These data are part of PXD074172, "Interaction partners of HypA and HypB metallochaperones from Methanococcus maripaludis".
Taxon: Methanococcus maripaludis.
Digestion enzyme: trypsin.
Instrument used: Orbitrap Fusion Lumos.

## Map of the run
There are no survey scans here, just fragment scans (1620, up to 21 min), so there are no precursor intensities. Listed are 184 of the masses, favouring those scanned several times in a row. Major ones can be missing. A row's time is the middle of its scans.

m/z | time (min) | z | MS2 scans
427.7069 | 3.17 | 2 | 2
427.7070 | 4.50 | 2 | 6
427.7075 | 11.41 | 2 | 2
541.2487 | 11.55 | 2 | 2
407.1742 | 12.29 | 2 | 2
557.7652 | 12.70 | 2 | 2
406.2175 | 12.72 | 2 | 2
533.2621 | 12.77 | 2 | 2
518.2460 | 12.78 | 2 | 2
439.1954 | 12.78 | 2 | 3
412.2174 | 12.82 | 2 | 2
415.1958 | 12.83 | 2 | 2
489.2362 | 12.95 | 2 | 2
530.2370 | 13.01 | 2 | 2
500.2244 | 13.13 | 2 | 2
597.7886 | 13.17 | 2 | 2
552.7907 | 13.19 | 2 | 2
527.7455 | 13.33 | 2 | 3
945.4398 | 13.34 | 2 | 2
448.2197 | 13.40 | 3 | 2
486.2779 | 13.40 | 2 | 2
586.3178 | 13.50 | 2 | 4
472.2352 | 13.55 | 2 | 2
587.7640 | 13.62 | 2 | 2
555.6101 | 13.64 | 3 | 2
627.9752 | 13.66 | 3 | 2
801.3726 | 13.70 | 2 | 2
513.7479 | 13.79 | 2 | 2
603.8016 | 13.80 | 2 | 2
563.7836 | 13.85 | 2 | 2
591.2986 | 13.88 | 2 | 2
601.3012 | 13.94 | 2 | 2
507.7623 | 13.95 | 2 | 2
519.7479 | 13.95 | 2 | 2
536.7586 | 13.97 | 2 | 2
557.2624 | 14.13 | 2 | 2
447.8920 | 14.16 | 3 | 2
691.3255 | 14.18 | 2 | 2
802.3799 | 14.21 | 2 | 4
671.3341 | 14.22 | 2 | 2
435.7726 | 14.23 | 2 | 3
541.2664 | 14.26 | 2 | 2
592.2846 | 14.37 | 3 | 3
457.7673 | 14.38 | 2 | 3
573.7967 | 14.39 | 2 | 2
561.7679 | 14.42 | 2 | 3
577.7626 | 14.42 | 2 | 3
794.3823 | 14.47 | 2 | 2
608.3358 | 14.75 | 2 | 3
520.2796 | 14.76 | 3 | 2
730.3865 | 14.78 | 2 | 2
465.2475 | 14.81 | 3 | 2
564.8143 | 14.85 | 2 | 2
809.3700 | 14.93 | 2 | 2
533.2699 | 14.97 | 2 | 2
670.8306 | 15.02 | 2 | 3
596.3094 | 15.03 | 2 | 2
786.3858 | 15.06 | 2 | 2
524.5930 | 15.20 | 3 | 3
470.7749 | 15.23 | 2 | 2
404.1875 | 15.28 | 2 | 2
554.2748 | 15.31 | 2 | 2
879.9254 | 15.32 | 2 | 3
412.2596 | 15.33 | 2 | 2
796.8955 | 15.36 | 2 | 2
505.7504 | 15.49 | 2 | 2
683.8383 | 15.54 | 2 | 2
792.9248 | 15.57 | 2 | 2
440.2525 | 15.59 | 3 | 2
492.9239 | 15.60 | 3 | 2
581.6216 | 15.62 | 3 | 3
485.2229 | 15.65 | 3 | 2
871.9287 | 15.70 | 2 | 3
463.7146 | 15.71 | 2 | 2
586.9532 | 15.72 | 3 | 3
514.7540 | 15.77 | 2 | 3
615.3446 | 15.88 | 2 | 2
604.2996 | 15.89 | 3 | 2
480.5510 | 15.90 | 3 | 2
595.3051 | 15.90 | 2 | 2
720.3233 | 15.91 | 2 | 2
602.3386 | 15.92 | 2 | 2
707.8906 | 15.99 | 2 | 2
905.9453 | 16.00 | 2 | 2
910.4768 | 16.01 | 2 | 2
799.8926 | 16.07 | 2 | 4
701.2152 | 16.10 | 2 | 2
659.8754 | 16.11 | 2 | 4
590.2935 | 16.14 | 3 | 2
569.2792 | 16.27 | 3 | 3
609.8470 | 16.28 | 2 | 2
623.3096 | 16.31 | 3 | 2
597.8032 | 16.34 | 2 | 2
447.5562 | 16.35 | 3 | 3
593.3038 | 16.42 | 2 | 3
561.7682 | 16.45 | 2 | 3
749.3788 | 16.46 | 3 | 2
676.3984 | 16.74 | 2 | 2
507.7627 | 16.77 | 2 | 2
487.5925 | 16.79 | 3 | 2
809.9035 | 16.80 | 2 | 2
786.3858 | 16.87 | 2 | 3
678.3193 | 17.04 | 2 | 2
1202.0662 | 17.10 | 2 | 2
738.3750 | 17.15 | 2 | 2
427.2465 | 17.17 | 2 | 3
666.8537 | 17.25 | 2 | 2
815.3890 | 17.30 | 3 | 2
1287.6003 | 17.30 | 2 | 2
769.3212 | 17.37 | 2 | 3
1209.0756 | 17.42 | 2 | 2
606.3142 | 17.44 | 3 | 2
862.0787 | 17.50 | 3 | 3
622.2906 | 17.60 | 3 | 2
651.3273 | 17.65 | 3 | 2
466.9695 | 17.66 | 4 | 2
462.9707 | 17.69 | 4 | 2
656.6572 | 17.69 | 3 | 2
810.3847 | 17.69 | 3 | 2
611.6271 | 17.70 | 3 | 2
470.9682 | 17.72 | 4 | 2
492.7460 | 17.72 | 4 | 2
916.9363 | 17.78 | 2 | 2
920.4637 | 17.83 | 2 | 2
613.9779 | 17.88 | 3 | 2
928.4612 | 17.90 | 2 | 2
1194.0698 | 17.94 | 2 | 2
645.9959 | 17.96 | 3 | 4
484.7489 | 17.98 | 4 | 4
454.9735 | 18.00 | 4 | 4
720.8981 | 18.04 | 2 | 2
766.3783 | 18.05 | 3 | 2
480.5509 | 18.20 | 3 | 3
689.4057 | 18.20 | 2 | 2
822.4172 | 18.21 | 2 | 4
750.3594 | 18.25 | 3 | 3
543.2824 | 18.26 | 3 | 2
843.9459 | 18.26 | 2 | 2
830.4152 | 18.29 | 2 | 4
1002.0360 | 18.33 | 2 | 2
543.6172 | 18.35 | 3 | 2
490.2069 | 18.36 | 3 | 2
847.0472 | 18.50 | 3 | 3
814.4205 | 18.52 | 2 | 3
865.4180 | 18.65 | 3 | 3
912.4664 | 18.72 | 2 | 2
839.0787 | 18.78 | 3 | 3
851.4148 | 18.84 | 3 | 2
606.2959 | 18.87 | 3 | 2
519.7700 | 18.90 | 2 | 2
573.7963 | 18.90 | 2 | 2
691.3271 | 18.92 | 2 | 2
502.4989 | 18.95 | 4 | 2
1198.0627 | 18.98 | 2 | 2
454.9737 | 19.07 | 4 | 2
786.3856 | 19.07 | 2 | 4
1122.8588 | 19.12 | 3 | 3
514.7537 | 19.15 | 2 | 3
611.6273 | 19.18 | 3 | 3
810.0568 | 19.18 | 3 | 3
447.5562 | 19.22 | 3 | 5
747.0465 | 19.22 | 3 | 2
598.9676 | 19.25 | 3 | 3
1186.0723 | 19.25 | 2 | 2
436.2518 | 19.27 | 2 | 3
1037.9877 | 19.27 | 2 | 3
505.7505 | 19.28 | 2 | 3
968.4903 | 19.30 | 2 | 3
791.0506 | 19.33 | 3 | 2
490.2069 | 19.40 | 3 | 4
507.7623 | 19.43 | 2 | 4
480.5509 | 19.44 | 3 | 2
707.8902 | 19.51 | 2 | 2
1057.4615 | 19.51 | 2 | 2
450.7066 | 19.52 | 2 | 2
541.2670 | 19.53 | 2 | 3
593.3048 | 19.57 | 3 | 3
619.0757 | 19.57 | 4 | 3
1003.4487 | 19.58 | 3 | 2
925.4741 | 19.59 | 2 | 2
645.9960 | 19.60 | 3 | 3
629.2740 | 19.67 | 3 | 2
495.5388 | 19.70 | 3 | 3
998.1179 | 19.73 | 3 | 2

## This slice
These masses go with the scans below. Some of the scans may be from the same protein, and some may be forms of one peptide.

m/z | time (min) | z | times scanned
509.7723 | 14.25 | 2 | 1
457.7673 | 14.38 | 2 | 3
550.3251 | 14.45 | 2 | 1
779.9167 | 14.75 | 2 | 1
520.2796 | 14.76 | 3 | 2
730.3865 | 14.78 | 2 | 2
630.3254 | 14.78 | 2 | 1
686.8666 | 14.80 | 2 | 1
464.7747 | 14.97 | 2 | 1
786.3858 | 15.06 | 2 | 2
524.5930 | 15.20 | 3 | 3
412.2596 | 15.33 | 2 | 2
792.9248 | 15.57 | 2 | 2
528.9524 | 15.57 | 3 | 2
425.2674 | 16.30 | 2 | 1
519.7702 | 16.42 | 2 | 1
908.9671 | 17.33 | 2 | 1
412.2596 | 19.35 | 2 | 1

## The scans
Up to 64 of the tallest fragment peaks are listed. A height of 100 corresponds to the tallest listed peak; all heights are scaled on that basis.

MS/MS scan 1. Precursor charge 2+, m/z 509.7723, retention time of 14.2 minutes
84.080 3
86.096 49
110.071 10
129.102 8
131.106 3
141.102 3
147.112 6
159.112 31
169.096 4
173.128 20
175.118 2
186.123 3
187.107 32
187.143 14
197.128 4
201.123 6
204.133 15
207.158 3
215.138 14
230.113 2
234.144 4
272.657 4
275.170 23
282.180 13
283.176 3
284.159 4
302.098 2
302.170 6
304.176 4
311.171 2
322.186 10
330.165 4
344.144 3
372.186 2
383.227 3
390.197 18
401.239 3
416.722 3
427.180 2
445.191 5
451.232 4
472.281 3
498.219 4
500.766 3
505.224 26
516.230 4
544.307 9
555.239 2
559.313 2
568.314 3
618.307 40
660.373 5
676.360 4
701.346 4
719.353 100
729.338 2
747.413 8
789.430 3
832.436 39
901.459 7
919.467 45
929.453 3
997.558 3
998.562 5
Peptide matches:
1. VSITLDDAGK - high
Source protein: F420-non-reducing hydrogenase subunit alpha (vhuA, Q6LWL5)
Annotation:
mz,ion
84.080,imm. K-NH3
86.096,imm. L/I
129.102,y1-H2O
147.112,y1
159.112,a2
169.096,b2-H2O
173.128,int(SI-CO)
186.123,y2-H2O
187.107,b2
187.143,int(IT-CO)
197.128,int(IT-H2O)
201.123,int(SI)
204.133,y2
215.138,int(IT)
275.170,y3
282.180,b3-H2O
284.159,int(SIT-H2O)
302.098,int(DDA)
302.170,int(SIT)
330.165,int(TLD)
344.144,int(LDD)
372.186,y4-H2O
383.227,b4-H2O
390.197,y4
401.239,b4
416.722,y8^2
445.191,int(TLDD)
451.232,y9-H2O^2
500.766,precursor-H2O^2
505.224,y5
618.307,y6
701.346,y7-H2O
719.353,y7
832.436,y8
901.459,y9-H2O
919.467,y9

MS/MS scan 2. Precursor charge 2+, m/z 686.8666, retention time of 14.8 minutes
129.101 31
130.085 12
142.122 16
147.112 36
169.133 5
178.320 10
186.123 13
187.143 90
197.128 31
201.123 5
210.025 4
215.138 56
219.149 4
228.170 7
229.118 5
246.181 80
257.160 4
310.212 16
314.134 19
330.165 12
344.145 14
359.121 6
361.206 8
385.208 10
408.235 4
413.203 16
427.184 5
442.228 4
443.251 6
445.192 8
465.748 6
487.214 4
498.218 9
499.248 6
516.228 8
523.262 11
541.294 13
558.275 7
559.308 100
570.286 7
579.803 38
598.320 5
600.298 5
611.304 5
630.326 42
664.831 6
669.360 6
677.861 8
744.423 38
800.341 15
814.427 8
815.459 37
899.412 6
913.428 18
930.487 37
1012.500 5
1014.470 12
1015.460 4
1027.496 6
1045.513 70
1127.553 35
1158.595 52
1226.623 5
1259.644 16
Peptide matches:
1. ITLDDAGKPTDVK - high
Source protein: F420-non-reducing hydrogenase subunit alpha (vhuA, Q6LWL5)
Annotation:
mz,ion
129.101,y1-H2O
130.085,y1-NH3
147.112,y1
186.123,int(GK)
187.143,a2
197.128,b2-H2O
201.123,int(LD-CO)
215.138,b2
228.170,y2-H2O
229.118,int(LD)
246.181,y2
257.160,int(AGK)
310.212,b3-H2O
314.134,int(PTD)
330.165,int(TLD)
344.145,int(LDD)
359.121,int(DDAG)
361.206,y3
408.235,y8^2
413.203,int(PTDV)
442.228,int(KPTD)
443.251,b4
445.192,int(TLDD)
465.748,y9^2
523.262,y10^2
541.294,y5-H2O
558.275,b5
559.308,y5
579.803,y11^2
611.304,b6-H2O
630.326,y12^2
677.861,precursor-H2O^2
744.423,y7
814.427,b8
815.459,y8
930.487,y9
1027.496,y10-H2O
1045.513,y10
1127.553,b11
1158.595,y11
1226.623,b12
1259.644,y12

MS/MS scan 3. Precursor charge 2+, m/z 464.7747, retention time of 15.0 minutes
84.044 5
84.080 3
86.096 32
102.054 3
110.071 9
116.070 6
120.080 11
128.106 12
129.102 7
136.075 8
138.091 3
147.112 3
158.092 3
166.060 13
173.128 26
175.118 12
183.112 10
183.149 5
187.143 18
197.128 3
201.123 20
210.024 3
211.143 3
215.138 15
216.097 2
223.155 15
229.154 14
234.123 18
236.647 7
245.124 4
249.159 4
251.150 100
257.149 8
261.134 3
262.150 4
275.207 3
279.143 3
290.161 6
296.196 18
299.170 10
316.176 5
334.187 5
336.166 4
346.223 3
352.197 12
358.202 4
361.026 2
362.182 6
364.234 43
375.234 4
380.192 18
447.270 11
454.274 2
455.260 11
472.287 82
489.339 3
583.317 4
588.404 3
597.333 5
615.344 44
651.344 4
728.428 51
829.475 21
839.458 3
Peptide matches:
1. VTIE(me)PLSR - fairly high
Source protein: F420-non-reducing hydrogenase subunit alpha (vhuA, Q6LWL5)
Annotation:
mz,ion
86.096,imm. L/I
158.092,y1-NH3
173.128,a2
175.118,y1
183.112,b2-H2O
183.149,int(PL-CO)
187.143,int(TI-CO)
197.128,int(TI-H2O)
201.123,b2
211.143,int(PL)
215.138,int(TI)
229.154,int(IE(me)-CO)
236.647,y4^2
245.124,y2-NH3
257.149,int(IE(me))
262.150,y2
296.196,b3-H2O
299.170,y5-H2O^2
375.234,y3
454.274,y4-H2O
455.260,y4-NH3
472.287,y4
597.333,y5-H2O
615.344,y5
728.428,y6
829.475,y7

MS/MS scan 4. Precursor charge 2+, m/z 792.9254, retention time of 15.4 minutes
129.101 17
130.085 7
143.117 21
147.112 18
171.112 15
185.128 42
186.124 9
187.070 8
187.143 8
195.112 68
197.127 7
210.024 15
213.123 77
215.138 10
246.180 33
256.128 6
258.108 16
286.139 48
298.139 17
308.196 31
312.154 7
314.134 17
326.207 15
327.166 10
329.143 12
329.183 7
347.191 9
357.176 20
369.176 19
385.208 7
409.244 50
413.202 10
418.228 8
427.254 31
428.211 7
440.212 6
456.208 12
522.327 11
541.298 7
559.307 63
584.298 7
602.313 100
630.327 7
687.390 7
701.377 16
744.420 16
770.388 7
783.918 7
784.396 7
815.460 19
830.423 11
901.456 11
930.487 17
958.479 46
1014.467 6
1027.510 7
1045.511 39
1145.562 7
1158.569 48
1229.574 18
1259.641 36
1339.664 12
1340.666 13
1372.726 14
Against scan 2, the neutral mass is about 212.12 Da heavier. The peaks in common include scan 2's y2, y5, y7, y8, y9, y10, y12 and y12^2. Moved by the same mass: scan 2's b2 to 427.254 (b4 here), b5 to 770.388 (b7 here), b11 to 1339.664 (b13 here).
Peptide matches:
1. (+26)-VSITLDDAGKPTDVK - fairly high
Source protein: F420-non-reducing hydrogenase subunit alpha (vhuA, Q6LWL5)
Annotation:
mz,ion
129.101,y1-H2O
130.085,y1-NH3
147.112,y1
185.128,a2
186.124,int(GK)
187.070,int(DA)
187.143,int(IT-CO)
195.112,b2-H2O
197.127,int(IT-H2O)
213.123,b2
215.138,int(IT)
246.180,y2
308.196,b3-H2O
314.134,int(PTD)
326.207,b3
409.244,b4-H2O
413.202,int(PTDV)
427.254,b4
522.327,b5-H2O
541.298,y5-H2O
559.307,y5
630.327,y12^2
744.420,y7
770.388,b7
783.918,precursor-H2O^2
815.460,y8
930.487,y9
1027.510,y10-H2O
1045.511,y10
1259.641,y12
1339.664,b13
1340.666,b13+i
1372.726,y13

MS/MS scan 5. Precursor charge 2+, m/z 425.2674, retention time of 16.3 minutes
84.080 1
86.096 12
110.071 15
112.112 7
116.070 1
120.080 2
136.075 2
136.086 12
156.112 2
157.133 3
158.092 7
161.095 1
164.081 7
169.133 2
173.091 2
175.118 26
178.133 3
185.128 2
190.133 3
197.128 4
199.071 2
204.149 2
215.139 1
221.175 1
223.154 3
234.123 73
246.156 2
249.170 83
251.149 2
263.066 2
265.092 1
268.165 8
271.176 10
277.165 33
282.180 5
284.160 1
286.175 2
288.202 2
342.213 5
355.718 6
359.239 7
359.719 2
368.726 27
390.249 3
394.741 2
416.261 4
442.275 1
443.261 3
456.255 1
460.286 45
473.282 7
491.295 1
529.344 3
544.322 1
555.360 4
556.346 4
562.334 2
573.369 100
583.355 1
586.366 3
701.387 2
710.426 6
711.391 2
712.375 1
Peptide matches:
1. (+26)-LHITALR - fairly high
Source protein: F420-non-reducing hydrogenase subunit alpha (vhuA, Q6LWL5)
Annotation:
mz,ion
86.096,imm. L/I
110.071,imm. H
112.112,a1
157.133,int(AL-CO)
158.092,y1-NH3
173.091,int(TA)
175.118,y1
185.128,int(AL)
197.128,int(IT-H2O)
215.139,int(IT)
223.154,int(HI-CO)
249.170,a2
251.149,int(HI)
268.165,int(ITA-H2O)
271.176,y2-NH3
277.165,b2
286.175,int(ITA)
288.202,y2
342.213,y3-NH3
355.718,y6^2
359.239,y3
390.249,b3
416.261,precursor-H2O^2
442.275,y4-H2O
443.261,y4-NH3
460.286,y4
473.282,b4-H2O
491.295,b4
544.322,b5-H2O
555.360,y5-H2O
556.346,y5-NH3
562.334,b5
573.369,y5
710.426,y6

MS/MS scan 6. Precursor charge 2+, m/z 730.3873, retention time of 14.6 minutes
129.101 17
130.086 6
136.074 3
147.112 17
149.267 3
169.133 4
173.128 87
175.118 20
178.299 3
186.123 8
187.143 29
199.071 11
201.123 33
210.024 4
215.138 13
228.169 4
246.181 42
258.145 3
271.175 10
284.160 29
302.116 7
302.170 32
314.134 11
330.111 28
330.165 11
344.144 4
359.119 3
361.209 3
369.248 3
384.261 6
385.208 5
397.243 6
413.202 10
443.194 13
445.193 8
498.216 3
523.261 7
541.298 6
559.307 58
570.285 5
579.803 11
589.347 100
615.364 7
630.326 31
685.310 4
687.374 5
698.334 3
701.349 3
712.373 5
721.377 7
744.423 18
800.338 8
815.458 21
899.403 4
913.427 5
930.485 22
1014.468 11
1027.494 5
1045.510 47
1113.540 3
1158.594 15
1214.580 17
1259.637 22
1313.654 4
Compared with scan 2, this peptide measures about 87.04 Da heavier. Shared peaks include scan 2's y8, y9, y10, y10^2, y11, y11^2, y12 and y12^2. Moved by the same mass: that scan's b11 to 1214.580 (b12 here), b12 to 1313.654 (b13 here).
Peptide matches:
1. SITLDDAGKPTDVK - fairly high
Source protein: F420-non-reducing hydrogenase subunit alpha (vhuA, Q6LWL5)
Annotation:
mz,ion
129.101,y1-H2O
130.086,y1-NH3
147.112,y1
173.128,a2
186.123,int(GK)
187.143,int(IT-CO)
201.123,b2
215.138,int(IT)
228.169,y2-H2O
246.181,y2
284.160,b3-H2O
302.170,b3
314.134,int(PTD)
330.165,int(TLD)
344.144,int(LDD)
359.119,int(DDAG)
361.209,y3
397.243,b4-H2O
413.202,int(PTDV)
445.193,int(TLDD)
523.261,y10^2
541.298,y5-H2O
559.307,y5
579.803,y11^2
630.326,y12^2
698.334,b7-H2O
721.377,precursor-H2O^2
744.423,y7
815.458,y8
930.485,y9
1027.494,y10-H2O
1045.510,y10
1158.594,y11
1214.580,b12
1259.637,y12
1313.654,b13

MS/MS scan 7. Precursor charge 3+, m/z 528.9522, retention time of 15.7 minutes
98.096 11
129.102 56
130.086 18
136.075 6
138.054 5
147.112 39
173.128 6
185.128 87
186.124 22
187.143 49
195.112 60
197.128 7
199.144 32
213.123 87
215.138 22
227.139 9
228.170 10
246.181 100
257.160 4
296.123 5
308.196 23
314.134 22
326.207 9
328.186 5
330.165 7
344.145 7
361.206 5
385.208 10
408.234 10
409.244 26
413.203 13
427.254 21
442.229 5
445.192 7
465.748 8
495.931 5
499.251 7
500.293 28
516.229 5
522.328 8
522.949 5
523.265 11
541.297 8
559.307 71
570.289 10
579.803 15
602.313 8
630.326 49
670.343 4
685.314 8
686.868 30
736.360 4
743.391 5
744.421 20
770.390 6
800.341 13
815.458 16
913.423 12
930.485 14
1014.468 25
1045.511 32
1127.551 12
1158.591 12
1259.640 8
The same neutral mass as scan 4, at another charge and at about the same time. Shared peaks include that scan's y2, y5, y7, y8, y9, y10, y12 and y12^2.
Peptide matches:
1. (+26)-VSITLDDAGKPTDVK - medium
Source protein: F420-non-reducing hydrogenase subunit alpha (vhuA, Q6LWL5), if the peptide is right
Annotation:
mz,ion
98.096,a1
129.102,y1-H2O
130.086,y1-NH3
147.112,y1
185.128,a2
186.124,int(GK)
187.143,int(IT-CO)
195.112,b2-H2O
197.128,int(IT-H2O)
213.123,b2
215.138,int(IT)
228.170,y2-H2O
246.181,y2
257.160,int(AGK)
296.123,int(PTD-H2O)
308.196,b3-H2O
314.134,int(PTD)
326.207,b3
330.165,int(TLD)
344.145,int(LDD)
361.206,y3
408.234,y8^2
409.244,b4-H2O
413.203,int(PTDV)
427.254,b4
442.229,int(KPTD)
445.192,int(TLDD)
465.748,y9^2
522.328,b5-H2O
522.949,precursor-H2O^3
523.265,y10^2
541.297,y5-H2O
559.307,y5
579.803,y11^2
630.326,y12^2
670.343,b13^2
686.868,y13^2
744.421,y7
770.390,b7
815.458,y8
930.485,y9
1045.511,y10
1158.591,y11
1259.640,y12

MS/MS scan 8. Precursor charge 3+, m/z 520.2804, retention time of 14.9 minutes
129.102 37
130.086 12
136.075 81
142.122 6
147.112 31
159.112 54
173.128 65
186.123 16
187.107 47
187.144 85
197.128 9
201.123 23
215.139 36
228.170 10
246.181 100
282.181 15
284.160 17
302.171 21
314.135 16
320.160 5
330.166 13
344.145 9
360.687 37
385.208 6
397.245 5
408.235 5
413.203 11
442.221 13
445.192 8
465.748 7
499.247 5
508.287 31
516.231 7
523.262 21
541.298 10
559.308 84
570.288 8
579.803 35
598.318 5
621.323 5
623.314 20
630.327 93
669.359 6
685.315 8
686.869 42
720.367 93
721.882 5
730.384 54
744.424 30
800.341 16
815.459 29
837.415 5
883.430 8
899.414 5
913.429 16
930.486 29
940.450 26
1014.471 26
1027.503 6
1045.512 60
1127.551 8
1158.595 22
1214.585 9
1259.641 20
Against scan 4, this peptide measures about 26.02 Da lighter. Shared peaks include scan 4's y2, y5, y7, y8, y9, y10, y12 and y12^2. Moved by the same mass: scan 4's b2 to 187.107.
Peptide matches:
1. VSITLDDAGKPTDVK - high
Source protein: F420-non-reducing hydrogenase subunit alpha (vhuA, Q6LWL5)
Annotation:
mz,ion
129.102,y1-H2O
130.086,y1-NH3
147.112,y1
159.112,a2
173.128,int(SI-CO)
186.123,int(GK)
187.107,b2
187.144,int(IT-CO)
197.128,int(IT-H2O)
201.123,int(SI)
215.139,int(IT)
228.170,y2-H2O
246.181,y2
282.181,b3-H2O
284.160,int(SIT-H2O)
302.171,int(SIT)
314.135,int(PTD)
330.166,int(TLD)
344.145,int(LDD)
408.235,y8^2
413.203,int(PTDV)
445.192,int(TLDD)
465.748,y9^2
523.262,y10^2
541.298,y5-H2O
559.308,y5
579.803,y11^2
621.323,y12-H2O^2
630.327,y12^2
686.869,y13^2
730.384,y14^2
744.424,y7
815.459,y8
930.486,y9
1027.503,y10-H2O
1045.512,y10
1158.595,y11
1259.641,y12

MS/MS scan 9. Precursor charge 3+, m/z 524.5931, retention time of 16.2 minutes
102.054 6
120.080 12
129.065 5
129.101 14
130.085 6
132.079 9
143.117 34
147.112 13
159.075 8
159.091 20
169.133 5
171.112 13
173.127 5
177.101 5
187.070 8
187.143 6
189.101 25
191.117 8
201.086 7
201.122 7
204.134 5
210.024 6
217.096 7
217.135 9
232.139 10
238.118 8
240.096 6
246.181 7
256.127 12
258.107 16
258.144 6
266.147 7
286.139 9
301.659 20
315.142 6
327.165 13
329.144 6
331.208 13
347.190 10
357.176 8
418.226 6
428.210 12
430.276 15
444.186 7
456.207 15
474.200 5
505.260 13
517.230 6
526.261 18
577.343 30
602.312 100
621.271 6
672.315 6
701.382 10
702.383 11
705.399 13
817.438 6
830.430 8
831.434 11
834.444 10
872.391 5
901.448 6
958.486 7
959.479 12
Peptide matches:
1. AVDAAWGAEVPSAAEK - high
Source protein: F420-non-reducing hydrogenase subunit alpha (vhuA, Q6LWL5)
Annotation:
mz,ion
102.054,imm. E
129.065,int(GA)
129.101,y1-H2O
130.085,y1-NH3
143.117,a2
147.112,y1
159.075,int(SA)
159.091,imm. W
171.112,b2
187.070,int(DA)
201.086,int(AE)
238.118,int(PSA-H2O)
256.127,int(PSA)
258.107,int(DAA)
258.144,a3
286.139,b3
301.659,y6^2
315.142,int(AWG)
327.165,int(PSAA)
347.190,y3
357.176,b4
418.226,y4
428.210,b5
444.186,int(DAAW)
456.207,int(PSAAE)
505.260,y5
602.312,y6
701.382,y7
830.430,y8
901.448,y9
958.486,y10

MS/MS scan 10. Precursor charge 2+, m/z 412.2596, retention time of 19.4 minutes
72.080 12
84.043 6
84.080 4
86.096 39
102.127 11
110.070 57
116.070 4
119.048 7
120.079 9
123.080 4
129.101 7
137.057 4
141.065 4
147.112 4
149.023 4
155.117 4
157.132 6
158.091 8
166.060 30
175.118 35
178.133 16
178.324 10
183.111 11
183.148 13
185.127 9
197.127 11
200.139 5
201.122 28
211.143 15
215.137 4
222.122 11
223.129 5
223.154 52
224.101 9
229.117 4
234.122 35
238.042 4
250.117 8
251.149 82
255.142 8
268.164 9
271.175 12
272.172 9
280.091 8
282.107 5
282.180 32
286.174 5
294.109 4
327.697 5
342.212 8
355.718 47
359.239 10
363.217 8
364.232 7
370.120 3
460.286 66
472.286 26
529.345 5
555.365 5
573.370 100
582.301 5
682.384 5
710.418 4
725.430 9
Relative to scan 5, the neutral mass is about 26.02 Da lighter. Shared peaks include that scan's y1, y3, y4, y5 and y6^2. Shifted by that mass: scan 5's b2 to 251.149, b3 to 364.232.
Peptide matches:
1. LHITALR - high
Source protein: F420-non-reducing hydrogenase subunit alpha (vhuA, Q6LWL5)
Annotation:
mz,ion
86.096,imm. L/I
110.070,imm. H
157.132,int(AL-CO)
158.091,y1-NH3
175.118,y1
185.127,int(AL)
197.127,int(IT-H2O)
215.137,int(IT)
223.154,a2
251.149,b2
268.164,int(ITA-H2O)
271.175,y2-NH3
286.174,int(ITA)
342.212,y3-NH3
355.718,y6^2
359.239,y3
364.232,b3
460.286,y4
555.365,y5-H2O
573.370,y5

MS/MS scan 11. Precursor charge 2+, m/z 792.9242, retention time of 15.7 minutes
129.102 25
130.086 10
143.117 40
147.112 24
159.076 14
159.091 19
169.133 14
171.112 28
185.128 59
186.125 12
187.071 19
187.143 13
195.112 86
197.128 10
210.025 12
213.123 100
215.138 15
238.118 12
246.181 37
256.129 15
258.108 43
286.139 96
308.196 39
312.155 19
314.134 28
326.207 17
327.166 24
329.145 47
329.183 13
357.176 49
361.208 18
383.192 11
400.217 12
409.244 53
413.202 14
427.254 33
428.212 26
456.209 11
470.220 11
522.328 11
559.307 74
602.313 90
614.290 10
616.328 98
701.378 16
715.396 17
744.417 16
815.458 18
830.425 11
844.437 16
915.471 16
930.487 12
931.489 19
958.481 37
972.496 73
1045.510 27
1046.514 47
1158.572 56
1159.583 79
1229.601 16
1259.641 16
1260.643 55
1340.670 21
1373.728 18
Same precursor as scan 4 and at about the same time. Recurring here: scan 4's y1, y2, y5, y7, y8, y9, y10 and y12.
Peptide matches:
1. (+26)-VSITLDDAGKPTDVK - fairly high
Source protein: F420-non-reducing hydrogenase subunit alpha (vhuA, Q6LWL5)
Annotation:
mz,ion
129.102,y1-H2O
130.086,y1-NH3
147.112,y1
185.128,a2
195.112,b2-H2O
213.123,b2
246.181,y2
308.196,b3-H2O
314.134,int(PTD)
326.207,b3
361.208,y3
409.244,b4-H2O
413.202,int(PTDV)
427.254,b4
522.328,b5-H2O
559.307,y5
744.417,y7
815.458,y8
930.487,y9
1045.510,y10
1259.641,y12

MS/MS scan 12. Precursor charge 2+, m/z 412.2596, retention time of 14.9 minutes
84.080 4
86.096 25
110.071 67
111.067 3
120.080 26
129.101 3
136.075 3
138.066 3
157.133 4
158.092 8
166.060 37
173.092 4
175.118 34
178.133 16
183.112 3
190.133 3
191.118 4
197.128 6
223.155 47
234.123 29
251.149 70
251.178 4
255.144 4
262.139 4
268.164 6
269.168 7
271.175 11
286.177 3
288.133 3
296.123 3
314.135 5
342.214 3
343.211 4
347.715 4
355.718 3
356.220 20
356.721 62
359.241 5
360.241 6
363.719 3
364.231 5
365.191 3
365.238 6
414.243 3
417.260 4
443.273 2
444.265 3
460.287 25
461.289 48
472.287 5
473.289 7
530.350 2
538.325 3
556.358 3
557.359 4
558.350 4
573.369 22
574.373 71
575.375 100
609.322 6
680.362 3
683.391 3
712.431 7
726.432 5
Same precursor as scan 10, but 4 min earlier. The peaks in common include scan 10's b2, b3, y1, y3, y4, y5 and y6^2.
Peptide matches:
1. LHITALR - high
Source protein: F420-non-reducing hydrogenase subunit alpha (vhuA, Q6LWL5)
Annotation:
mz,ion
86.096,imm. L/I
110.071,imm. H
158.092,y1-NH3
175.118,y1
223.155,a2
251.149,b2
268.164,int(ITA-H2O)
271.175,y2-NH3
286.177,int(ITA)
342.214,y3-NH3
355.718,y6^2
359.241,y3
364.231,b3
460.287,y4
573.369,y5

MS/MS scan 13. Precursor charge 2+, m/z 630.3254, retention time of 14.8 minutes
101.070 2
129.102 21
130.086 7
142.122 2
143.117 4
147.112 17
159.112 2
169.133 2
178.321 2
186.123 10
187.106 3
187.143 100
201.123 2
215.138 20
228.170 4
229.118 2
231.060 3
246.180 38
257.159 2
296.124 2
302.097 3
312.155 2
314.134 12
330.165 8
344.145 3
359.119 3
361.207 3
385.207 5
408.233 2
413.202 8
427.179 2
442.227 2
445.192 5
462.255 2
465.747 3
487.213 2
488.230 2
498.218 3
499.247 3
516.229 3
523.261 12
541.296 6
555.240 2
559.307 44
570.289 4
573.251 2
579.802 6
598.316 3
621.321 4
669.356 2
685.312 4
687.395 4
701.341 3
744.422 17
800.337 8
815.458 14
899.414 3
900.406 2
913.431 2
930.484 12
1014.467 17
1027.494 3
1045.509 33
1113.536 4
Relative to scan 2, the neutral mass is about 113.08 Da lighter. Shared peaks include that scan's y7, y8, y8^2, y9, y9^2, y10, y10^2 and y11^2. Shifted by that mass: scan 2's b4 to 330.165 (b3 here), b5 to 445.192 (b4 here), b8 to 701.341 (b7 here), b11 to 1014.467 (b10 here), b12 to 1113.536 (b11 here).
Peptide matches:
1. TLDDAGKPTDVK - high
Source protein: F420-non-reducing hydrogenase subunit alpha (vhuA, Q6LWL5)
Annotation:
mz,ion
129.102,y1-H2O
130.086,y1-NH3
147.112,y1
186.123,int(GK)
187.143,a2
201.123,int(LD-CO)
215.138,b2
228.170,y2-H2O
229.118,int(LD)
231.060,int(DD)
246.180,y2
257.159,int(AGK)
296.124,int(PTD-H2O)
302.097,int(DDA)
312.155,b3-H2O
314.134,int(PTD)
330.165,b3
344.145,int(LDD)
359.119,int(DDAG)
361.207,y3
408.233,y8^2
413.202,int(PTDV)
427.179,b4-H2O
442.227,int(KPTD)
445.192,b4
462.255,y4
465.747,y9^2
488.230,a5
498.218,b5-H2O
516.229,b5
523.261,y10^2
541.296,y5-H2O
555.240,b6-H2O
559.307,y5
573.251,b6
579.802,y11^2
621.321,precursor-H2O^2
687.395,y6
701.341,b7
744.422,y7
815.458,y8
930.484,y9
1014.467,b10
1027.494,y10-H2O
1045.509,y10
1113.536,b11

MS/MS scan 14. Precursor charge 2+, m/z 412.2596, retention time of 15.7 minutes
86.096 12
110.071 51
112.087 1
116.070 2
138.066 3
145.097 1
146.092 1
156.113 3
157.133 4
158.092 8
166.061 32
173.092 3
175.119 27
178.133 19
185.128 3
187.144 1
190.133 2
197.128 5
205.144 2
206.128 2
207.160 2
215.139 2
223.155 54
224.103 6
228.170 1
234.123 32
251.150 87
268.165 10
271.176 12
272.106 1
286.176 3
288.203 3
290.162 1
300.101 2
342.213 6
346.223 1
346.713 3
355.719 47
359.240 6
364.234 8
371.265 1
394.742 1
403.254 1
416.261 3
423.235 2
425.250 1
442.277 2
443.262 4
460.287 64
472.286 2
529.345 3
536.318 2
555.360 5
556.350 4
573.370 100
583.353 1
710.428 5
Same precursor as scan 10, but 4 min earlier. Recurring here: scan 10's b2, b3, y1, y3, y4, y5 and y6^2.
Peptide matches:
1. LHITALR - fairly high
Source protein: F420-non-reducing hydrogenase subunit alpha (vhuA, Q6LWL5)
Annotation:
mz,ion
86.096,imm. L/I
110.071,imm. H
112.087,imm. R-NH3
145.097,int(TA-CO)
157.133,int(AL-CO)
158.092,y1-NH3
173.092,int(TA)
175.119,y1
185.128,int(AL)
187.144,int(IT-CO)
197.128,int(IT-H2O)
215.139,int(IT)
223.155,a2
251.150,b2
268.165,int(ITA-H2O)
271.176,y2-NH3
286.176,int(ITA)
288.203,y2
342.213,y3-NH3
346.223,b3-H2O
346.713,y6-H2O^2
355.719,y6^2
359.240,y3
364.234,b3
403.254,precursor-H2O^2
423.235,int(HITA)
442.277,y4-H2O
443.262,y4-NH3
460.287,y4
536.318,b5
555.360,y5-H2O
556.350,y5-NH3
573.370,y5
710.428,y6

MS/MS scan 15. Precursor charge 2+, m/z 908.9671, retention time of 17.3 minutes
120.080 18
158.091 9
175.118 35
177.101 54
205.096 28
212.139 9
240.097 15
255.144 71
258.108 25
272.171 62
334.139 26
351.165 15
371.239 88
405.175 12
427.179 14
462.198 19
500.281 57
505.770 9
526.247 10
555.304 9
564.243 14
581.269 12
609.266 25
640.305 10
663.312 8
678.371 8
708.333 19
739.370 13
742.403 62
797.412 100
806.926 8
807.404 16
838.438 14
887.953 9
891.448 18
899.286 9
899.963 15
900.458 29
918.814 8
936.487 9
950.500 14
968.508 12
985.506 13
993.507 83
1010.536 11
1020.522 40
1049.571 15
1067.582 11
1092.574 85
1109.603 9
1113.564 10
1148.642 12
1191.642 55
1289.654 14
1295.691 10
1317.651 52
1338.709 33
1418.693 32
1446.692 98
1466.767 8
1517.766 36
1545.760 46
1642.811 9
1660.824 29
Peptide matches:
1. GFEQFVVGRPAEEVPR - high
Source protein: F420-non-reducing hydrogenase subunit alpha (vhuA, Q6LWL5)
Annotation:
mz,ion
120.080,imm. F
158.091,y1-NH3
175.118,y1
177.101,a2
205.096,b2
240.097,int(EQ-H2O)
255.144,y2-NH3
258.108,int(EQ)
272.171,y2
334.139,b3
371.239,y3
405.175,int(FEQ)
427.179,int(PAEE)
462.198,b4
500.281,y4
505.770,y9^2
526.247,int(PAEEV)
555.304,y10^2
581.269,a5
609.266,b5
678.371,y12^2
708.333,b6
742.403,y13^2
797.412,y7
806.926,y14^2
807.404,b7
899.963,precursor-H2O^2
900.458,precursor-NH3^2
936.487,y8-NH3
993.507,y9-NH3
1010.536,y9
1020.522,b9
1092.574,y10-NH3
1109.603,y10
1191.642,y11-NH3
1289.654,a12
1317.651,b12
1338.709,y12-NH3
1418.693,a13
1446.692,b13
1466.767,y13-NH3
1517.766,a14
1545.760,b14
1642.811,b15

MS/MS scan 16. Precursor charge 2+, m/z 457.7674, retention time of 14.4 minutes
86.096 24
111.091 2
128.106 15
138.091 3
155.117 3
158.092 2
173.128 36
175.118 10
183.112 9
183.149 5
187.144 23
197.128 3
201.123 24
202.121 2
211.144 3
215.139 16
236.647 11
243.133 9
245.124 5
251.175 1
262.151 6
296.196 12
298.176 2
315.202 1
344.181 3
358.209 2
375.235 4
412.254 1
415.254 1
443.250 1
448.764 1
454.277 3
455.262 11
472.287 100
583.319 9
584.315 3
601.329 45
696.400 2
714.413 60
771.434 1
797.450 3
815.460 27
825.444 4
Relative to scan 3, this peptide measures about 14.01 Da lighter. Recurring here: that scan's b2, y1, y2, y3, y4 and y4^2. Shifted by that mass: that scan's y5 to 601.329, y6 to 714.413, y7 to 815.460.
Peptide matches:
1. VTIEPLSR - high
Source protein: F420-non-reducing hydrogenase subunit alpha (vhuA, Q6LWL5)
Annotation:
mz,ion
86.096,imm. L/I
158.092,y1-NH3
173.128,a2
175.118,y1
183.112,b2-H2O
183.149,int(PL-CO)
187.144,int(TI-CO)
197.128,int(TI-H2O)
201.123,b2
211.144,int(PL)
215.139,int(TI)
236.647,y4^2
243.133,int(IE)
245.124,y2-NH3
262.151,y2
296.196,b3-H2O
298.176,int(PLS)
344.181,int(TIE)
358.209,y3-NH3
375.235,y3
415.254,a4
443.250,b4
448.764,precursor-H2O^2
454.277,y4-H2O
455.262,y4-NH3
472.287,y4
583.319,y5-H2O
601.329,y5
696.400,y6-H2O
714.413,y6
797.450,y7-H2O
815.460,y7

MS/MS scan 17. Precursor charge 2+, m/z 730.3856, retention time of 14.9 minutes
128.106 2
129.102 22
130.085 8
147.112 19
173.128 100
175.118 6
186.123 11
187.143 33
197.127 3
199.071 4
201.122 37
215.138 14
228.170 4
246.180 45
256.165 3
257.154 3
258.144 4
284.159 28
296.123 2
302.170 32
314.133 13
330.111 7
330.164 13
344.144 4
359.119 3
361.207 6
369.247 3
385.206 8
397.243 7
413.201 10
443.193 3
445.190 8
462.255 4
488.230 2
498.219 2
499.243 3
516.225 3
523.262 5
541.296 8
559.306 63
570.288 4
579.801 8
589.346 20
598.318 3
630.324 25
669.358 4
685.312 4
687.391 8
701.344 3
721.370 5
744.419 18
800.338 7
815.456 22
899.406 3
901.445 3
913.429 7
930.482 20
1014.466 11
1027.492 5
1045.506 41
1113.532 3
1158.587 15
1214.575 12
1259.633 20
The same precursor as scan 6 and at about the same time. Recurring here: scan 6's y8, y9, y10, y10^2, y11, y11^2, y12 and y12^2.
Peptide matches:
1. SITLDDAGKPTDVK - high
Source protein: F420-non-reducing hydrogenase subunit alpha (vhuA, Q6LWL5)
Annotation:
mz,ion
129.102,y1-H2O
130.085,y1-NH3
147.112,y1
173.128,a2
186.123,int(GK)
187.143,int(IT-CO)
197.127,int(IT-H2O)
201.122,b2
215.138,int(IT)
228.170,y2-H2O
246.180,y2
284.159,b3-H2O
296.123,int(PTD-H2O)
302.170,b3
314.133,int(PTD)
330.164,int(TLD)
344.144,int(LDD)
359.119,int(DDAG)
361.207,y3
397.243,b4-H2O
413.201,int(PTDV)
445.190,int(TLDD)
462.255,y4
523.262,y10^2
541.296,y5-H2O
559.306,y5
579.801,y11^2
630.324,y12^2
687.391,y6
721.370,precursor-H2O^2
744.419,y7
815.456,y8
930.482,y9
1027.492,y10-H2O
1045.506,y10
1158.587,y11
1214.575,b12
1259.633,y12

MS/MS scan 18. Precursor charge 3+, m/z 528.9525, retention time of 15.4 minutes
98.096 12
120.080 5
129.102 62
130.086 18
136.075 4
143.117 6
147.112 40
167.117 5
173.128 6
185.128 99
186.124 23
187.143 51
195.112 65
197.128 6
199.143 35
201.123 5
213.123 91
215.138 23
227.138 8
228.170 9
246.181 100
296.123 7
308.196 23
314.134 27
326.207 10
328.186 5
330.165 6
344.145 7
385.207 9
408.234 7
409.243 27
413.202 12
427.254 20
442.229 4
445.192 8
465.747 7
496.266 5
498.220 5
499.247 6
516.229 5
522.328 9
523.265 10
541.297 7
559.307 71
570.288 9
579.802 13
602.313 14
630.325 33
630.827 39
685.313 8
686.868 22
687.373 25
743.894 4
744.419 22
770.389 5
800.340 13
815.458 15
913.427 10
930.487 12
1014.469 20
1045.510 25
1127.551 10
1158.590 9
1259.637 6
Same neutral mass as scan 4, at another charge and at about the same time. The peaks in common include that scan's y2, y5, y7, y8, y9, y10, y12 and y12^2.
Peptide matches:
1. (+26)-VSITLDDAGKPTDVK - fairly high
Source protein: F420-non-reducing hydrogenase subunit alpha (vhuA, Q6LWL5)
Annotation:
mz,ion
98.096,a1
129.102,y1-H2O
130.086,y1-NH3
147.112,y1
173.128,int(SI-CO)
185.128,a2
186.124,int(GK)
187.143,int(IT-CO)
195.112,b2-H2O
197.128,int(IT-H2O)
201.123,int(SI)
213.123,b2
215.138,int(IT)
228.170,y2-H2O
246.181,y2
296.123,int(PTD-H2O)
308.196,b3-H2O
314.134,int(PTD)
326.207,b3
330.165,int(TLD)
344.145,int(LDD)
408.234,y8^2
409.243,b4-H2O
413.202,int(PTDV)
427.254,b4
442.229,int(KPTD)
445.192,int(TLDD)
465.747,y9^2
522.328,b5-H2O
523.265,y10^2
541.297,y5-H2O
559.307,y5
579.802,y11^2
630.325,y12^2
630.827,y12^2+i
686.868,y13^2
687.373,y13^2+i
744.419,y7
770.389,b7
815.458,y8
930.487,y9
1045.510,y10
1158.590,y11
1259.637,y12

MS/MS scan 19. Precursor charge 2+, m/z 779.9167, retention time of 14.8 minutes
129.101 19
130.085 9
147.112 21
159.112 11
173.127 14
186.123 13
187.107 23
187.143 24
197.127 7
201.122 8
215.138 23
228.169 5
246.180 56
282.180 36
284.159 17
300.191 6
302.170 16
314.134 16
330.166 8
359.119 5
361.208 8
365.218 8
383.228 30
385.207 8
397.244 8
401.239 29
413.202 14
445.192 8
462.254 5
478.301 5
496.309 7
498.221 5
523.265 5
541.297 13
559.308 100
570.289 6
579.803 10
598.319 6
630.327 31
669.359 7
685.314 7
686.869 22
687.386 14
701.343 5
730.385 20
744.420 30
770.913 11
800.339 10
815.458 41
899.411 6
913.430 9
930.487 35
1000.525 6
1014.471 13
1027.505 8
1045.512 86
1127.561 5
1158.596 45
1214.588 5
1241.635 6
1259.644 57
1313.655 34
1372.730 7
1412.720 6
Same neutral mass as scan 8, in a different charge state and at about the same time. Shared peaks include that scan's y10, y10^2, y11, y11^2, y12, y12^2, y13^2 and y14^2.
Peptide matches:
1. VSITLDDAGKPTDVK - high
Source protein: F420-non-reducing hydrogenase subunit alpha (vhuA, Q6LWL5)
Annotation:
mz,ion
129.101,y1-H2O
130.085,y1-NH3
147.112,y1
159.112,a2
173.127,int(SI-CO)
186.123,int(GK)
187.107,b2
187.143,int(IT-CO)
197.127,int(IT-H2O)
201.122,int(SI)
215.138,int(IT)
228.169,y2-H2O
246.180,y2
282.180,b3-H2O
284.159,int(SIT-H2O)
300.191,b3
302.170,int(SIT)
314.134,int(PTD)
330.166,int(TLD)
359.119,int(DDAG)
361.208,y3
383.228,b4-H2O
401.239,b4
413.202,int(PTDV)
445.192,int(TLDD)
462.254,y4
496.309,b5-H2O
523.265,y10^2
541.297,y5-H2O
559.308,y5
579.803,y11^2
630.327,y12^2
686.869,y13^2
730.385,y14^2
744.420,y7
770.913,precursor-H2O^2
815.458,y8
930.487,y9
1000.525,b10
1027.505,y10-H2O
1045.512,y10
1158.596,y11
1241.635,y12-H2O
1259.644,y12
1313.655,b13
1372.730,y13
1412.720,b14

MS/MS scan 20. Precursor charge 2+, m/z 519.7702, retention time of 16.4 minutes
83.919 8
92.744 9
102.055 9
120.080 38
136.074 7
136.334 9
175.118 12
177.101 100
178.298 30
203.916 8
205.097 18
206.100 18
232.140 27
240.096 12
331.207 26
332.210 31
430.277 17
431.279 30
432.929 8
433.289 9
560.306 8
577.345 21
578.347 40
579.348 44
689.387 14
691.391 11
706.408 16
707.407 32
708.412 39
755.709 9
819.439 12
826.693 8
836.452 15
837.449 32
Compared with scan 15, this peptide measures about 778.39 Da lighter. Shared peaks include that scan's b2 and y1. Moved by the same mass: that scan's y9 to 232.140 (y2 here), y10 to 331.207 (y3 here).
Peptide matches:
1. GFEQFVVGR - high
Source protein: F420-non-reducing hydrogenase subunit alpha (vhuA, Q6LWL5)
Annotation:
mz,ion
102.055,imm. E
120.080,imm. F
175.118,y1
177.101,a2
205.097,b2
232.140,y2
331.207,y3
430.277,y4
577.345,y5

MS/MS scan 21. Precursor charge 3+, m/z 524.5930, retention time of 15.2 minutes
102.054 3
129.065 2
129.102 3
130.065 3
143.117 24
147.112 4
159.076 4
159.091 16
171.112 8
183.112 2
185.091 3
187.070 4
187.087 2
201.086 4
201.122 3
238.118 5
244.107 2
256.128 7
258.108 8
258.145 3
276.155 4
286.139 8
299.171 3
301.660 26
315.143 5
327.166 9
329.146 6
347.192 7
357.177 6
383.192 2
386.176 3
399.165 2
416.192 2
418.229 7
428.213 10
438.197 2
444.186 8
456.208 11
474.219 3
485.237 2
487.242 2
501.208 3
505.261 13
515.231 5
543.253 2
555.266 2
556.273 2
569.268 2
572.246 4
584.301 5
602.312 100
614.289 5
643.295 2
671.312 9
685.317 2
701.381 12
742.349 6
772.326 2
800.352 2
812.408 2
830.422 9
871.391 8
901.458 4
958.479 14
Same precursor as scan 9. Shared peaks include that scan's y4, y5, y6, y6^2, y7, y8, y9 and y10.
Peptide matches:
1. AVDAAWGAEVPSAAEK - high
Source protein: F420-non-reducing hydrogenase subunit alpha (vhuA, Q6LWL5)
Annotation:
mz,ion
102.054,imm. E
129.065,int(GA)
129.102,y1-H2O
143.117,a2
147.112,y1
159.076,int(SA)
159.091,imm. W
171.112,b2
185.091,int(PS)
187.070,int(DA)
201.086,int(AE)
238.118,int(PSA-H2O)
244.107,int(WG)
256.128,int(PSA)
258.108,int(DAA)
258.145,a3
276.155,y2
286.139,b3
301.660,y6^2
315.143,int(AWG)
327.166,int(PSAA)
347.192,y3
357.177,b4
418.229,y4
428.213,b5
444.186,int(DAAW)
456.208,int(PSAAE)
505.261,y5
584.301,y6-H2O
602.312,y6
614.289,b6
671.312,b7
701.381,y7
742.349,b8
812.408,y8-H2O
830.422,y8
871.391,b9
901.458,y9
958.479,y10

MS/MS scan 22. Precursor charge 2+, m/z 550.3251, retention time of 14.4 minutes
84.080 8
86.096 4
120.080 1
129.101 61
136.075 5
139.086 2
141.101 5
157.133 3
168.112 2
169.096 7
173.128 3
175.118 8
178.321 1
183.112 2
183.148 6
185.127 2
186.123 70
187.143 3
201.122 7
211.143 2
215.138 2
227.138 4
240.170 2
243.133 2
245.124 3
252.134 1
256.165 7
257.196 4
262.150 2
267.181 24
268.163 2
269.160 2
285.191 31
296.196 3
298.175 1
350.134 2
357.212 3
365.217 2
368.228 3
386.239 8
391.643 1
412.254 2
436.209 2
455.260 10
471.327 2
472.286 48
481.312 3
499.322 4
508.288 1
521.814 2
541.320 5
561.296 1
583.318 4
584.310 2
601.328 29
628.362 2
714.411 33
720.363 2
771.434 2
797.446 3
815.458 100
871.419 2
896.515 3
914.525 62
Relative to scan 16, the neutral mass is about 185.12 Da heavier. The peaks in common include scan 16's y1, y2, y4, y5, y6 and y7. Moved by the same mass: that scan's b2 to 386.239 (b4 here), b4 to 628.362 (b6 here).
Peptide matches:
1. GKVTIEPLSR - high
Source protein: F420-non-reducing hydrogenase subunit alpha (vhuA, Q6LWL5)
Annotation:
mz,ion
84.080,imm. K-NH3
86.096,imm. L/I
168.112,b2-H2O
169.096,b2-NH3
173.128,int(VT-CO)
175.118,y1
183.112,int(VT-H2O)
183.148,int(PL-CO)
186.123,b2
187.143,int(TI-CO)
201.122,int(VT)
211.143,int(PL)
215.138,int(TI)
243.133,int(IE)
245.124,y2-NH3
257.196,a3
262.150,y2
267.181,b3-H2O
268.163,b3-NH3
285.191,b3
298.175,int(PLS)
368.228,b4-H2O
386.239,b4
455.260,y4-NH3
471.327,a5
472.286,y4
481.312,b5-H2O
499.322,b5
521.814,y9^2
541.320,precursor-H2O^2
583.318,y5-H2O
601.328,y5
628.362,b6
714.411,y6
797.446,y7-H2O
815.458,y7
896.515,y8-H2O
914.525,y8

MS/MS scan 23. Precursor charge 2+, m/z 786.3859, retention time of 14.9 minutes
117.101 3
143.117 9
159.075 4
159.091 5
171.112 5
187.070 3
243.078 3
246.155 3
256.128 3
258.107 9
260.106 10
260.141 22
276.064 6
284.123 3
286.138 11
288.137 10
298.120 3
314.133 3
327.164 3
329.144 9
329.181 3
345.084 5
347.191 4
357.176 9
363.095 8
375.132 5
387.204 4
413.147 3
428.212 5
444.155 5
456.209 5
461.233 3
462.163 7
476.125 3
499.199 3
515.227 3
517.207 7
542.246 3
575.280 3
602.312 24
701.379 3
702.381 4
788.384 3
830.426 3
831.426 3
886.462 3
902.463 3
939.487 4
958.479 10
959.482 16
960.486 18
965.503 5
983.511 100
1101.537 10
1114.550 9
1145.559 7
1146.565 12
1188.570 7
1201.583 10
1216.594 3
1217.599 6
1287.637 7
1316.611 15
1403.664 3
The same neutral mass as scan 21, in a different charge state and at about the same time. Shared peaks include that scan's b3, b4, b5, y3, y6, y7, y8 and y10.
Peptide matches:
1. AVDAAWGAEVPSAAEK - high
Source protein: F420-non-reducing hydrogenase subunit alpha (vhuA, Q6LWL5)
Annotation:
mz,ion
143.117,a2
159.091,imm. W
171.112,b2
286.138,b3
329.181,y3-H2O
347.191,y3
357.176,b4
428.212,b5
602.312,y6
701.379,y7
830.426,y8
958.479,y10

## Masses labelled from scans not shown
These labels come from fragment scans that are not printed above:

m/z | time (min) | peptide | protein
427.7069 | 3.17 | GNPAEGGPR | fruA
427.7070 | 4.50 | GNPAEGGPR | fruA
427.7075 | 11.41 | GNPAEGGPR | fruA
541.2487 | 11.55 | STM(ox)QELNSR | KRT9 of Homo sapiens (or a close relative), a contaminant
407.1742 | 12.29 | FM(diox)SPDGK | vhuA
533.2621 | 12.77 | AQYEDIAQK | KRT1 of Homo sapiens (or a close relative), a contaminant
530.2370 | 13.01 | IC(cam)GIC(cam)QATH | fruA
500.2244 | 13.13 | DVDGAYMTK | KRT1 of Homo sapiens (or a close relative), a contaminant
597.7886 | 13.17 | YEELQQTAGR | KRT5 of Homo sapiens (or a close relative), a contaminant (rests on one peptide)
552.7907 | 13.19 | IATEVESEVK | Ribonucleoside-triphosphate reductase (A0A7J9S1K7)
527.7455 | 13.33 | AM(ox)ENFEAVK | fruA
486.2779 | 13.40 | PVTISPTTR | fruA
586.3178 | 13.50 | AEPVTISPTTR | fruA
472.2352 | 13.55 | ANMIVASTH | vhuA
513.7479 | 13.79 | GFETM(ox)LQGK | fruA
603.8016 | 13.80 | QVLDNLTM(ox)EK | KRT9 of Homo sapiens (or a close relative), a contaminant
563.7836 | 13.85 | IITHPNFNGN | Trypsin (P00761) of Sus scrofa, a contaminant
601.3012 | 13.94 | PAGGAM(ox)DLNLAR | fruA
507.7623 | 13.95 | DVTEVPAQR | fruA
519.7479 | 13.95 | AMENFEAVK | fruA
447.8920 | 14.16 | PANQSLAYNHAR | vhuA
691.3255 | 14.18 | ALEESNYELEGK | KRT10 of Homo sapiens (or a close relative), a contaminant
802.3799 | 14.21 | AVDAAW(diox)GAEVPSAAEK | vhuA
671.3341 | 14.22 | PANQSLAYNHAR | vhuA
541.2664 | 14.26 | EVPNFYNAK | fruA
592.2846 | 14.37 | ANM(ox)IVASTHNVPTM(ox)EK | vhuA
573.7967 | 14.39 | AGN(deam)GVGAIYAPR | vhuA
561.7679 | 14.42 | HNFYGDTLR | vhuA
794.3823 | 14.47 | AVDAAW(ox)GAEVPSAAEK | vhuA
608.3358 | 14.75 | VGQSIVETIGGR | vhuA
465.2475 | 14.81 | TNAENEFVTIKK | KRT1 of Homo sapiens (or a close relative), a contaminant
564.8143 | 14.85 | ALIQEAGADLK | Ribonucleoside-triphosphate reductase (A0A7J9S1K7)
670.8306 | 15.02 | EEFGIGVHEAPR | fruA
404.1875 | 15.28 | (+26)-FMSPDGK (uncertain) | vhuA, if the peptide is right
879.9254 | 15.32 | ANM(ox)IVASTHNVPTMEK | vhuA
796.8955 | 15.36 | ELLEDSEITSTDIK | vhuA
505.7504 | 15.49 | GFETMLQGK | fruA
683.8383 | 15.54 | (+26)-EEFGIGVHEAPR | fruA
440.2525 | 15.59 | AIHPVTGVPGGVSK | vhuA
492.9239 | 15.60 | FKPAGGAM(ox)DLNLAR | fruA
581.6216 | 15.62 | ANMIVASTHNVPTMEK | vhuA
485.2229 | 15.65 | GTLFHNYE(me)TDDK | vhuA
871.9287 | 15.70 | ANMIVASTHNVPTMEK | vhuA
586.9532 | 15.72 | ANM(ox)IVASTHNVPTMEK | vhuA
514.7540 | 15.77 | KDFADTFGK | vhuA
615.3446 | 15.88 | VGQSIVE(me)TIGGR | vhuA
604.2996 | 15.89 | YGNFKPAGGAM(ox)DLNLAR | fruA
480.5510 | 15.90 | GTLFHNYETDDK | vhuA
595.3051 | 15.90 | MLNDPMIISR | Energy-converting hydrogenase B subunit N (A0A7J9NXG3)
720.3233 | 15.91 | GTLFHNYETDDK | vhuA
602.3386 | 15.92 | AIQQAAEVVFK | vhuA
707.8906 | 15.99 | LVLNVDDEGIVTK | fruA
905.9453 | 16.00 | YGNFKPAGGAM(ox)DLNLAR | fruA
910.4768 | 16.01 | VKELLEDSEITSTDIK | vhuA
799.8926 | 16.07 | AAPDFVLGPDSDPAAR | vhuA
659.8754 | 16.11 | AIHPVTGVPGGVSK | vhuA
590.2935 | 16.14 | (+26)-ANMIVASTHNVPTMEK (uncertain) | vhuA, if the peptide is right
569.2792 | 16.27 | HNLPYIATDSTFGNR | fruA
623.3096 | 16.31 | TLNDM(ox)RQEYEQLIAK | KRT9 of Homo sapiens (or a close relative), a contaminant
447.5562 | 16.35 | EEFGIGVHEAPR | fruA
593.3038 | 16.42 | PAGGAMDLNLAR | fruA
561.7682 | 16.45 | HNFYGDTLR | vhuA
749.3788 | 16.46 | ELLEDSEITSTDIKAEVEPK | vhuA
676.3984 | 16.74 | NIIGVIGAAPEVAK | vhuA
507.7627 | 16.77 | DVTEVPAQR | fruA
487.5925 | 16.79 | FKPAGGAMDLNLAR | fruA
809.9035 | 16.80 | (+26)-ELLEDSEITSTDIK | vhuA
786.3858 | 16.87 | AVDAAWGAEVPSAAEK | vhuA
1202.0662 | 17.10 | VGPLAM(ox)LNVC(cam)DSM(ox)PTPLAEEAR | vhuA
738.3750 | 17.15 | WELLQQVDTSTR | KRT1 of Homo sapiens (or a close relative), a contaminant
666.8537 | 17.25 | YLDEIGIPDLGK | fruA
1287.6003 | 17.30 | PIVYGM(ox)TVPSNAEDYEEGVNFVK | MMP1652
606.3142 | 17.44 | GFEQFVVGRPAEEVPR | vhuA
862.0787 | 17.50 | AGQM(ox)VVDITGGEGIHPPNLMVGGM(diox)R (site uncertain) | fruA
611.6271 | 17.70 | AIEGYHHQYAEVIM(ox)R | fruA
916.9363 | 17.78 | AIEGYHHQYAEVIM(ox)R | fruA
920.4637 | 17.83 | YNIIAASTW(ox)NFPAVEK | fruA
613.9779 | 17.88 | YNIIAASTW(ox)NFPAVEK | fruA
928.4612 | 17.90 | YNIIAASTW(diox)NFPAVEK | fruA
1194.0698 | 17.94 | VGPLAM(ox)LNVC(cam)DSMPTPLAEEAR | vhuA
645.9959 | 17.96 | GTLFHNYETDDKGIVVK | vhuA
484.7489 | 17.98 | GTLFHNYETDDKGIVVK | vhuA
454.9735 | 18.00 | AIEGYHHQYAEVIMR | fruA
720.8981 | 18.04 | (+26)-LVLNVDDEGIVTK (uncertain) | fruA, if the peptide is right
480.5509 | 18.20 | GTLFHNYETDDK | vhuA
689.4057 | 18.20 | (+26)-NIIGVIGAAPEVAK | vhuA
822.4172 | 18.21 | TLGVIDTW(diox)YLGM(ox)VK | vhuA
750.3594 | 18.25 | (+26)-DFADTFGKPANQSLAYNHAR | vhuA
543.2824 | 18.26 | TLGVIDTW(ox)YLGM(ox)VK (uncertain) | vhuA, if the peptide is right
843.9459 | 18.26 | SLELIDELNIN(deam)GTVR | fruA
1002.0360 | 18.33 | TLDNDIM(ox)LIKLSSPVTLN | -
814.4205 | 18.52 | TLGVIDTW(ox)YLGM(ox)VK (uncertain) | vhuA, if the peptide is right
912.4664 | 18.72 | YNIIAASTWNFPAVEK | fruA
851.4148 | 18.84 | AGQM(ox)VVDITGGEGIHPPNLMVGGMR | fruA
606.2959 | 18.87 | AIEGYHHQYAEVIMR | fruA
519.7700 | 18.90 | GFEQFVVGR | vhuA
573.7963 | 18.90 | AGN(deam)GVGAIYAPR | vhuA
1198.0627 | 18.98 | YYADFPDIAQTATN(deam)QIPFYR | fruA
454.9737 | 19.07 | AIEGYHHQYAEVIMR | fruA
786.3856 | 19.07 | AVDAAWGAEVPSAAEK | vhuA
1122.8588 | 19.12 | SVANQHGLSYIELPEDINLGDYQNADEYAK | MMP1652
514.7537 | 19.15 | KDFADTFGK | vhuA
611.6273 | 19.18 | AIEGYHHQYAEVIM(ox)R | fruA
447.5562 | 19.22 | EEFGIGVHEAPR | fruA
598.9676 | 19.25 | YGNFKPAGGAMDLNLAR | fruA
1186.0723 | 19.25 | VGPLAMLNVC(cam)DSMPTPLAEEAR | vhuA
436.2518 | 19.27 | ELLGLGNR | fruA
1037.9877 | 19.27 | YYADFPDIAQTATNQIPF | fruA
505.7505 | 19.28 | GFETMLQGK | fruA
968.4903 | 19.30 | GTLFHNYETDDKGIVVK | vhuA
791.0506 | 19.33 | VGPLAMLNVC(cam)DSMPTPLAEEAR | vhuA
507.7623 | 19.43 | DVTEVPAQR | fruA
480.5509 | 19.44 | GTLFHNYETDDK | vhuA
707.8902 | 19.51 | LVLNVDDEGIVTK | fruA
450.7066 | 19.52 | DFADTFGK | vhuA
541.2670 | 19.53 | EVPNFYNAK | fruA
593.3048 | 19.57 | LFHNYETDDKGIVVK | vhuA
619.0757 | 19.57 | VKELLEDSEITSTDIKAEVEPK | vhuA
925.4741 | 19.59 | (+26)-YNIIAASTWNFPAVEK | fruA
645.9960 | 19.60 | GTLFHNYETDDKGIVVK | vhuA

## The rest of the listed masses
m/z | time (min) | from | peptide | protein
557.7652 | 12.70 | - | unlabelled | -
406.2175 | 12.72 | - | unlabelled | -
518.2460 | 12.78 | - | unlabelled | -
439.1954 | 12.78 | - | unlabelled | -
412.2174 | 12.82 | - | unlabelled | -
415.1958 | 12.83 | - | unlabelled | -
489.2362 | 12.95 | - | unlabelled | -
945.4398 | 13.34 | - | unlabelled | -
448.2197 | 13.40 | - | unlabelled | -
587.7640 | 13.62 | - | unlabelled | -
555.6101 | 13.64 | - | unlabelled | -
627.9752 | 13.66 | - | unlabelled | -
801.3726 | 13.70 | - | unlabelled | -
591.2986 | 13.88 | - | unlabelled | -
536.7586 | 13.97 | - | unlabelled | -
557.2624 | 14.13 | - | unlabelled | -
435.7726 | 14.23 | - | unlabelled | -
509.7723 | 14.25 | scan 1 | VSITLDDAGK | vhuA
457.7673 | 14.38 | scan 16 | VTIEPLSR | vhuA
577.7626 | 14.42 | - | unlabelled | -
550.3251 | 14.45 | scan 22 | GKVTIEPLSR | vhuA
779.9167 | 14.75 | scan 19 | VSITLDDAGKPTDVK | vhuA
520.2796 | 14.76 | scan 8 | VSITLDDAGKPTDVK | vhuA
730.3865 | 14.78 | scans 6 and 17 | SITLDDAGKPTDVK | vhuA
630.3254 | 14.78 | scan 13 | TLDDAGKPTDVK | vhuA
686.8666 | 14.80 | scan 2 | ITLDDAGKPTDVK | vhuA
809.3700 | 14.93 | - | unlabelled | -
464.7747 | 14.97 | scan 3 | VTIE(me)PLSR | vhuA
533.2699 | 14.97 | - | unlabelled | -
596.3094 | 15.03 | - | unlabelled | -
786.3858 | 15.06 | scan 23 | AVDAAWGAEVPSAAEK | vhuA
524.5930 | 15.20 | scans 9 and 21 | AVDAAWGAEVPSAAEK | vhuA
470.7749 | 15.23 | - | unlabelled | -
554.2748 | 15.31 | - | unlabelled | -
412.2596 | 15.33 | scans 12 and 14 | LHITALR | vhuA
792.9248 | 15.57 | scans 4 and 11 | (+26)-VSITLDDAGKPTDVK | vhuA
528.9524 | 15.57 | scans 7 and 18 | (+26)-VSITLDDAGKPTDVK | vhuA
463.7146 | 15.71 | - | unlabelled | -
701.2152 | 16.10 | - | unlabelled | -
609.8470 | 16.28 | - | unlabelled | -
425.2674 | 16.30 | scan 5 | (+26)-LHITALR | vhuA
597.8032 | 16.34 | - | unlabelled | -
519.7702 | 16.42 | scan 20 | GFEQFVVGR | vhuA
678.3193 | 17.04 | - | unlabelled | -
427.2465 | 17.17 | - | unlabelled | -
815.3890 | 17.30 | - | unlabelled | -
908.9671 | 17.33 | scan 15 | GFEQFVVGRPAEEVPR | vhuA
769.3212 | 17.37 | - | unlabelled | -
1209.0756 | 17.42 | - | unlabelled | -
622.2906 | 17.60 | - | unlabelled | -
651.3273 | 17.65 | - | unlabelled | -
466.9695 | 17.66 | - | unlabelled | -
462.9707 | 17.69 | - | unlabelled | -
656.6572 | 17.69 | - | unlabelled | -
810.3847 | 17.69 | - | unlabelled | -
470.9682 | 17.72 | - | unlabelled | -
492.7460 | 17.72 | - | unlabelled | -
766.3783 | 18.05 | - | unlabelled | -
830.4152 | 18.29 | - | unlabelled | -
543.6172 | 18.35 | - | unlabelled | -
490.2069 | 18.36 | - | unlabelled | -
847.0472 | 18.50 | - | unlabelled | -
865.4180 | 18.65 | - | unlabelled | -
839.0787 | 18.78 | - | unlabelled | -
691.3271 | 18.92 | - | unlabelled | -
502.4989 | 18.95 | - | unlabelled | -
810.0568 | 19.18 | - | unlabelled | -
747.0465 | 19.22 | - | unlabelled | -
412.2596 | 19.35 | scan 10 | LHITALR | vhuA
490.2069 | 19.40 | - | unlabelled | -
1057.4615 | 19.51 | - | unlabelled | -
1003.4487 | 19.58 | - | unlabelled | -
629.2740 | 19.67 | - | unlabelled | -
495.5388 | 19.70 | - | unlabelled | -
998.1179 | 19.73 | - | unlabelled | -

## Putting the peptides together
- Scans 1, 2, 3, 4, 5, 6, 8, 9, 10, 11, 12, 13, 14, 15, 16, 17, 18, 19, 20, 21, 22 and 23: 11 peptides of F420-non-reducing hydrogenase subunit alpha (vhuA, Q6LWL5). These scans cover residues 2-11, 18-55 and 75-90 of its 418 residues. Scan 7 may belong here too.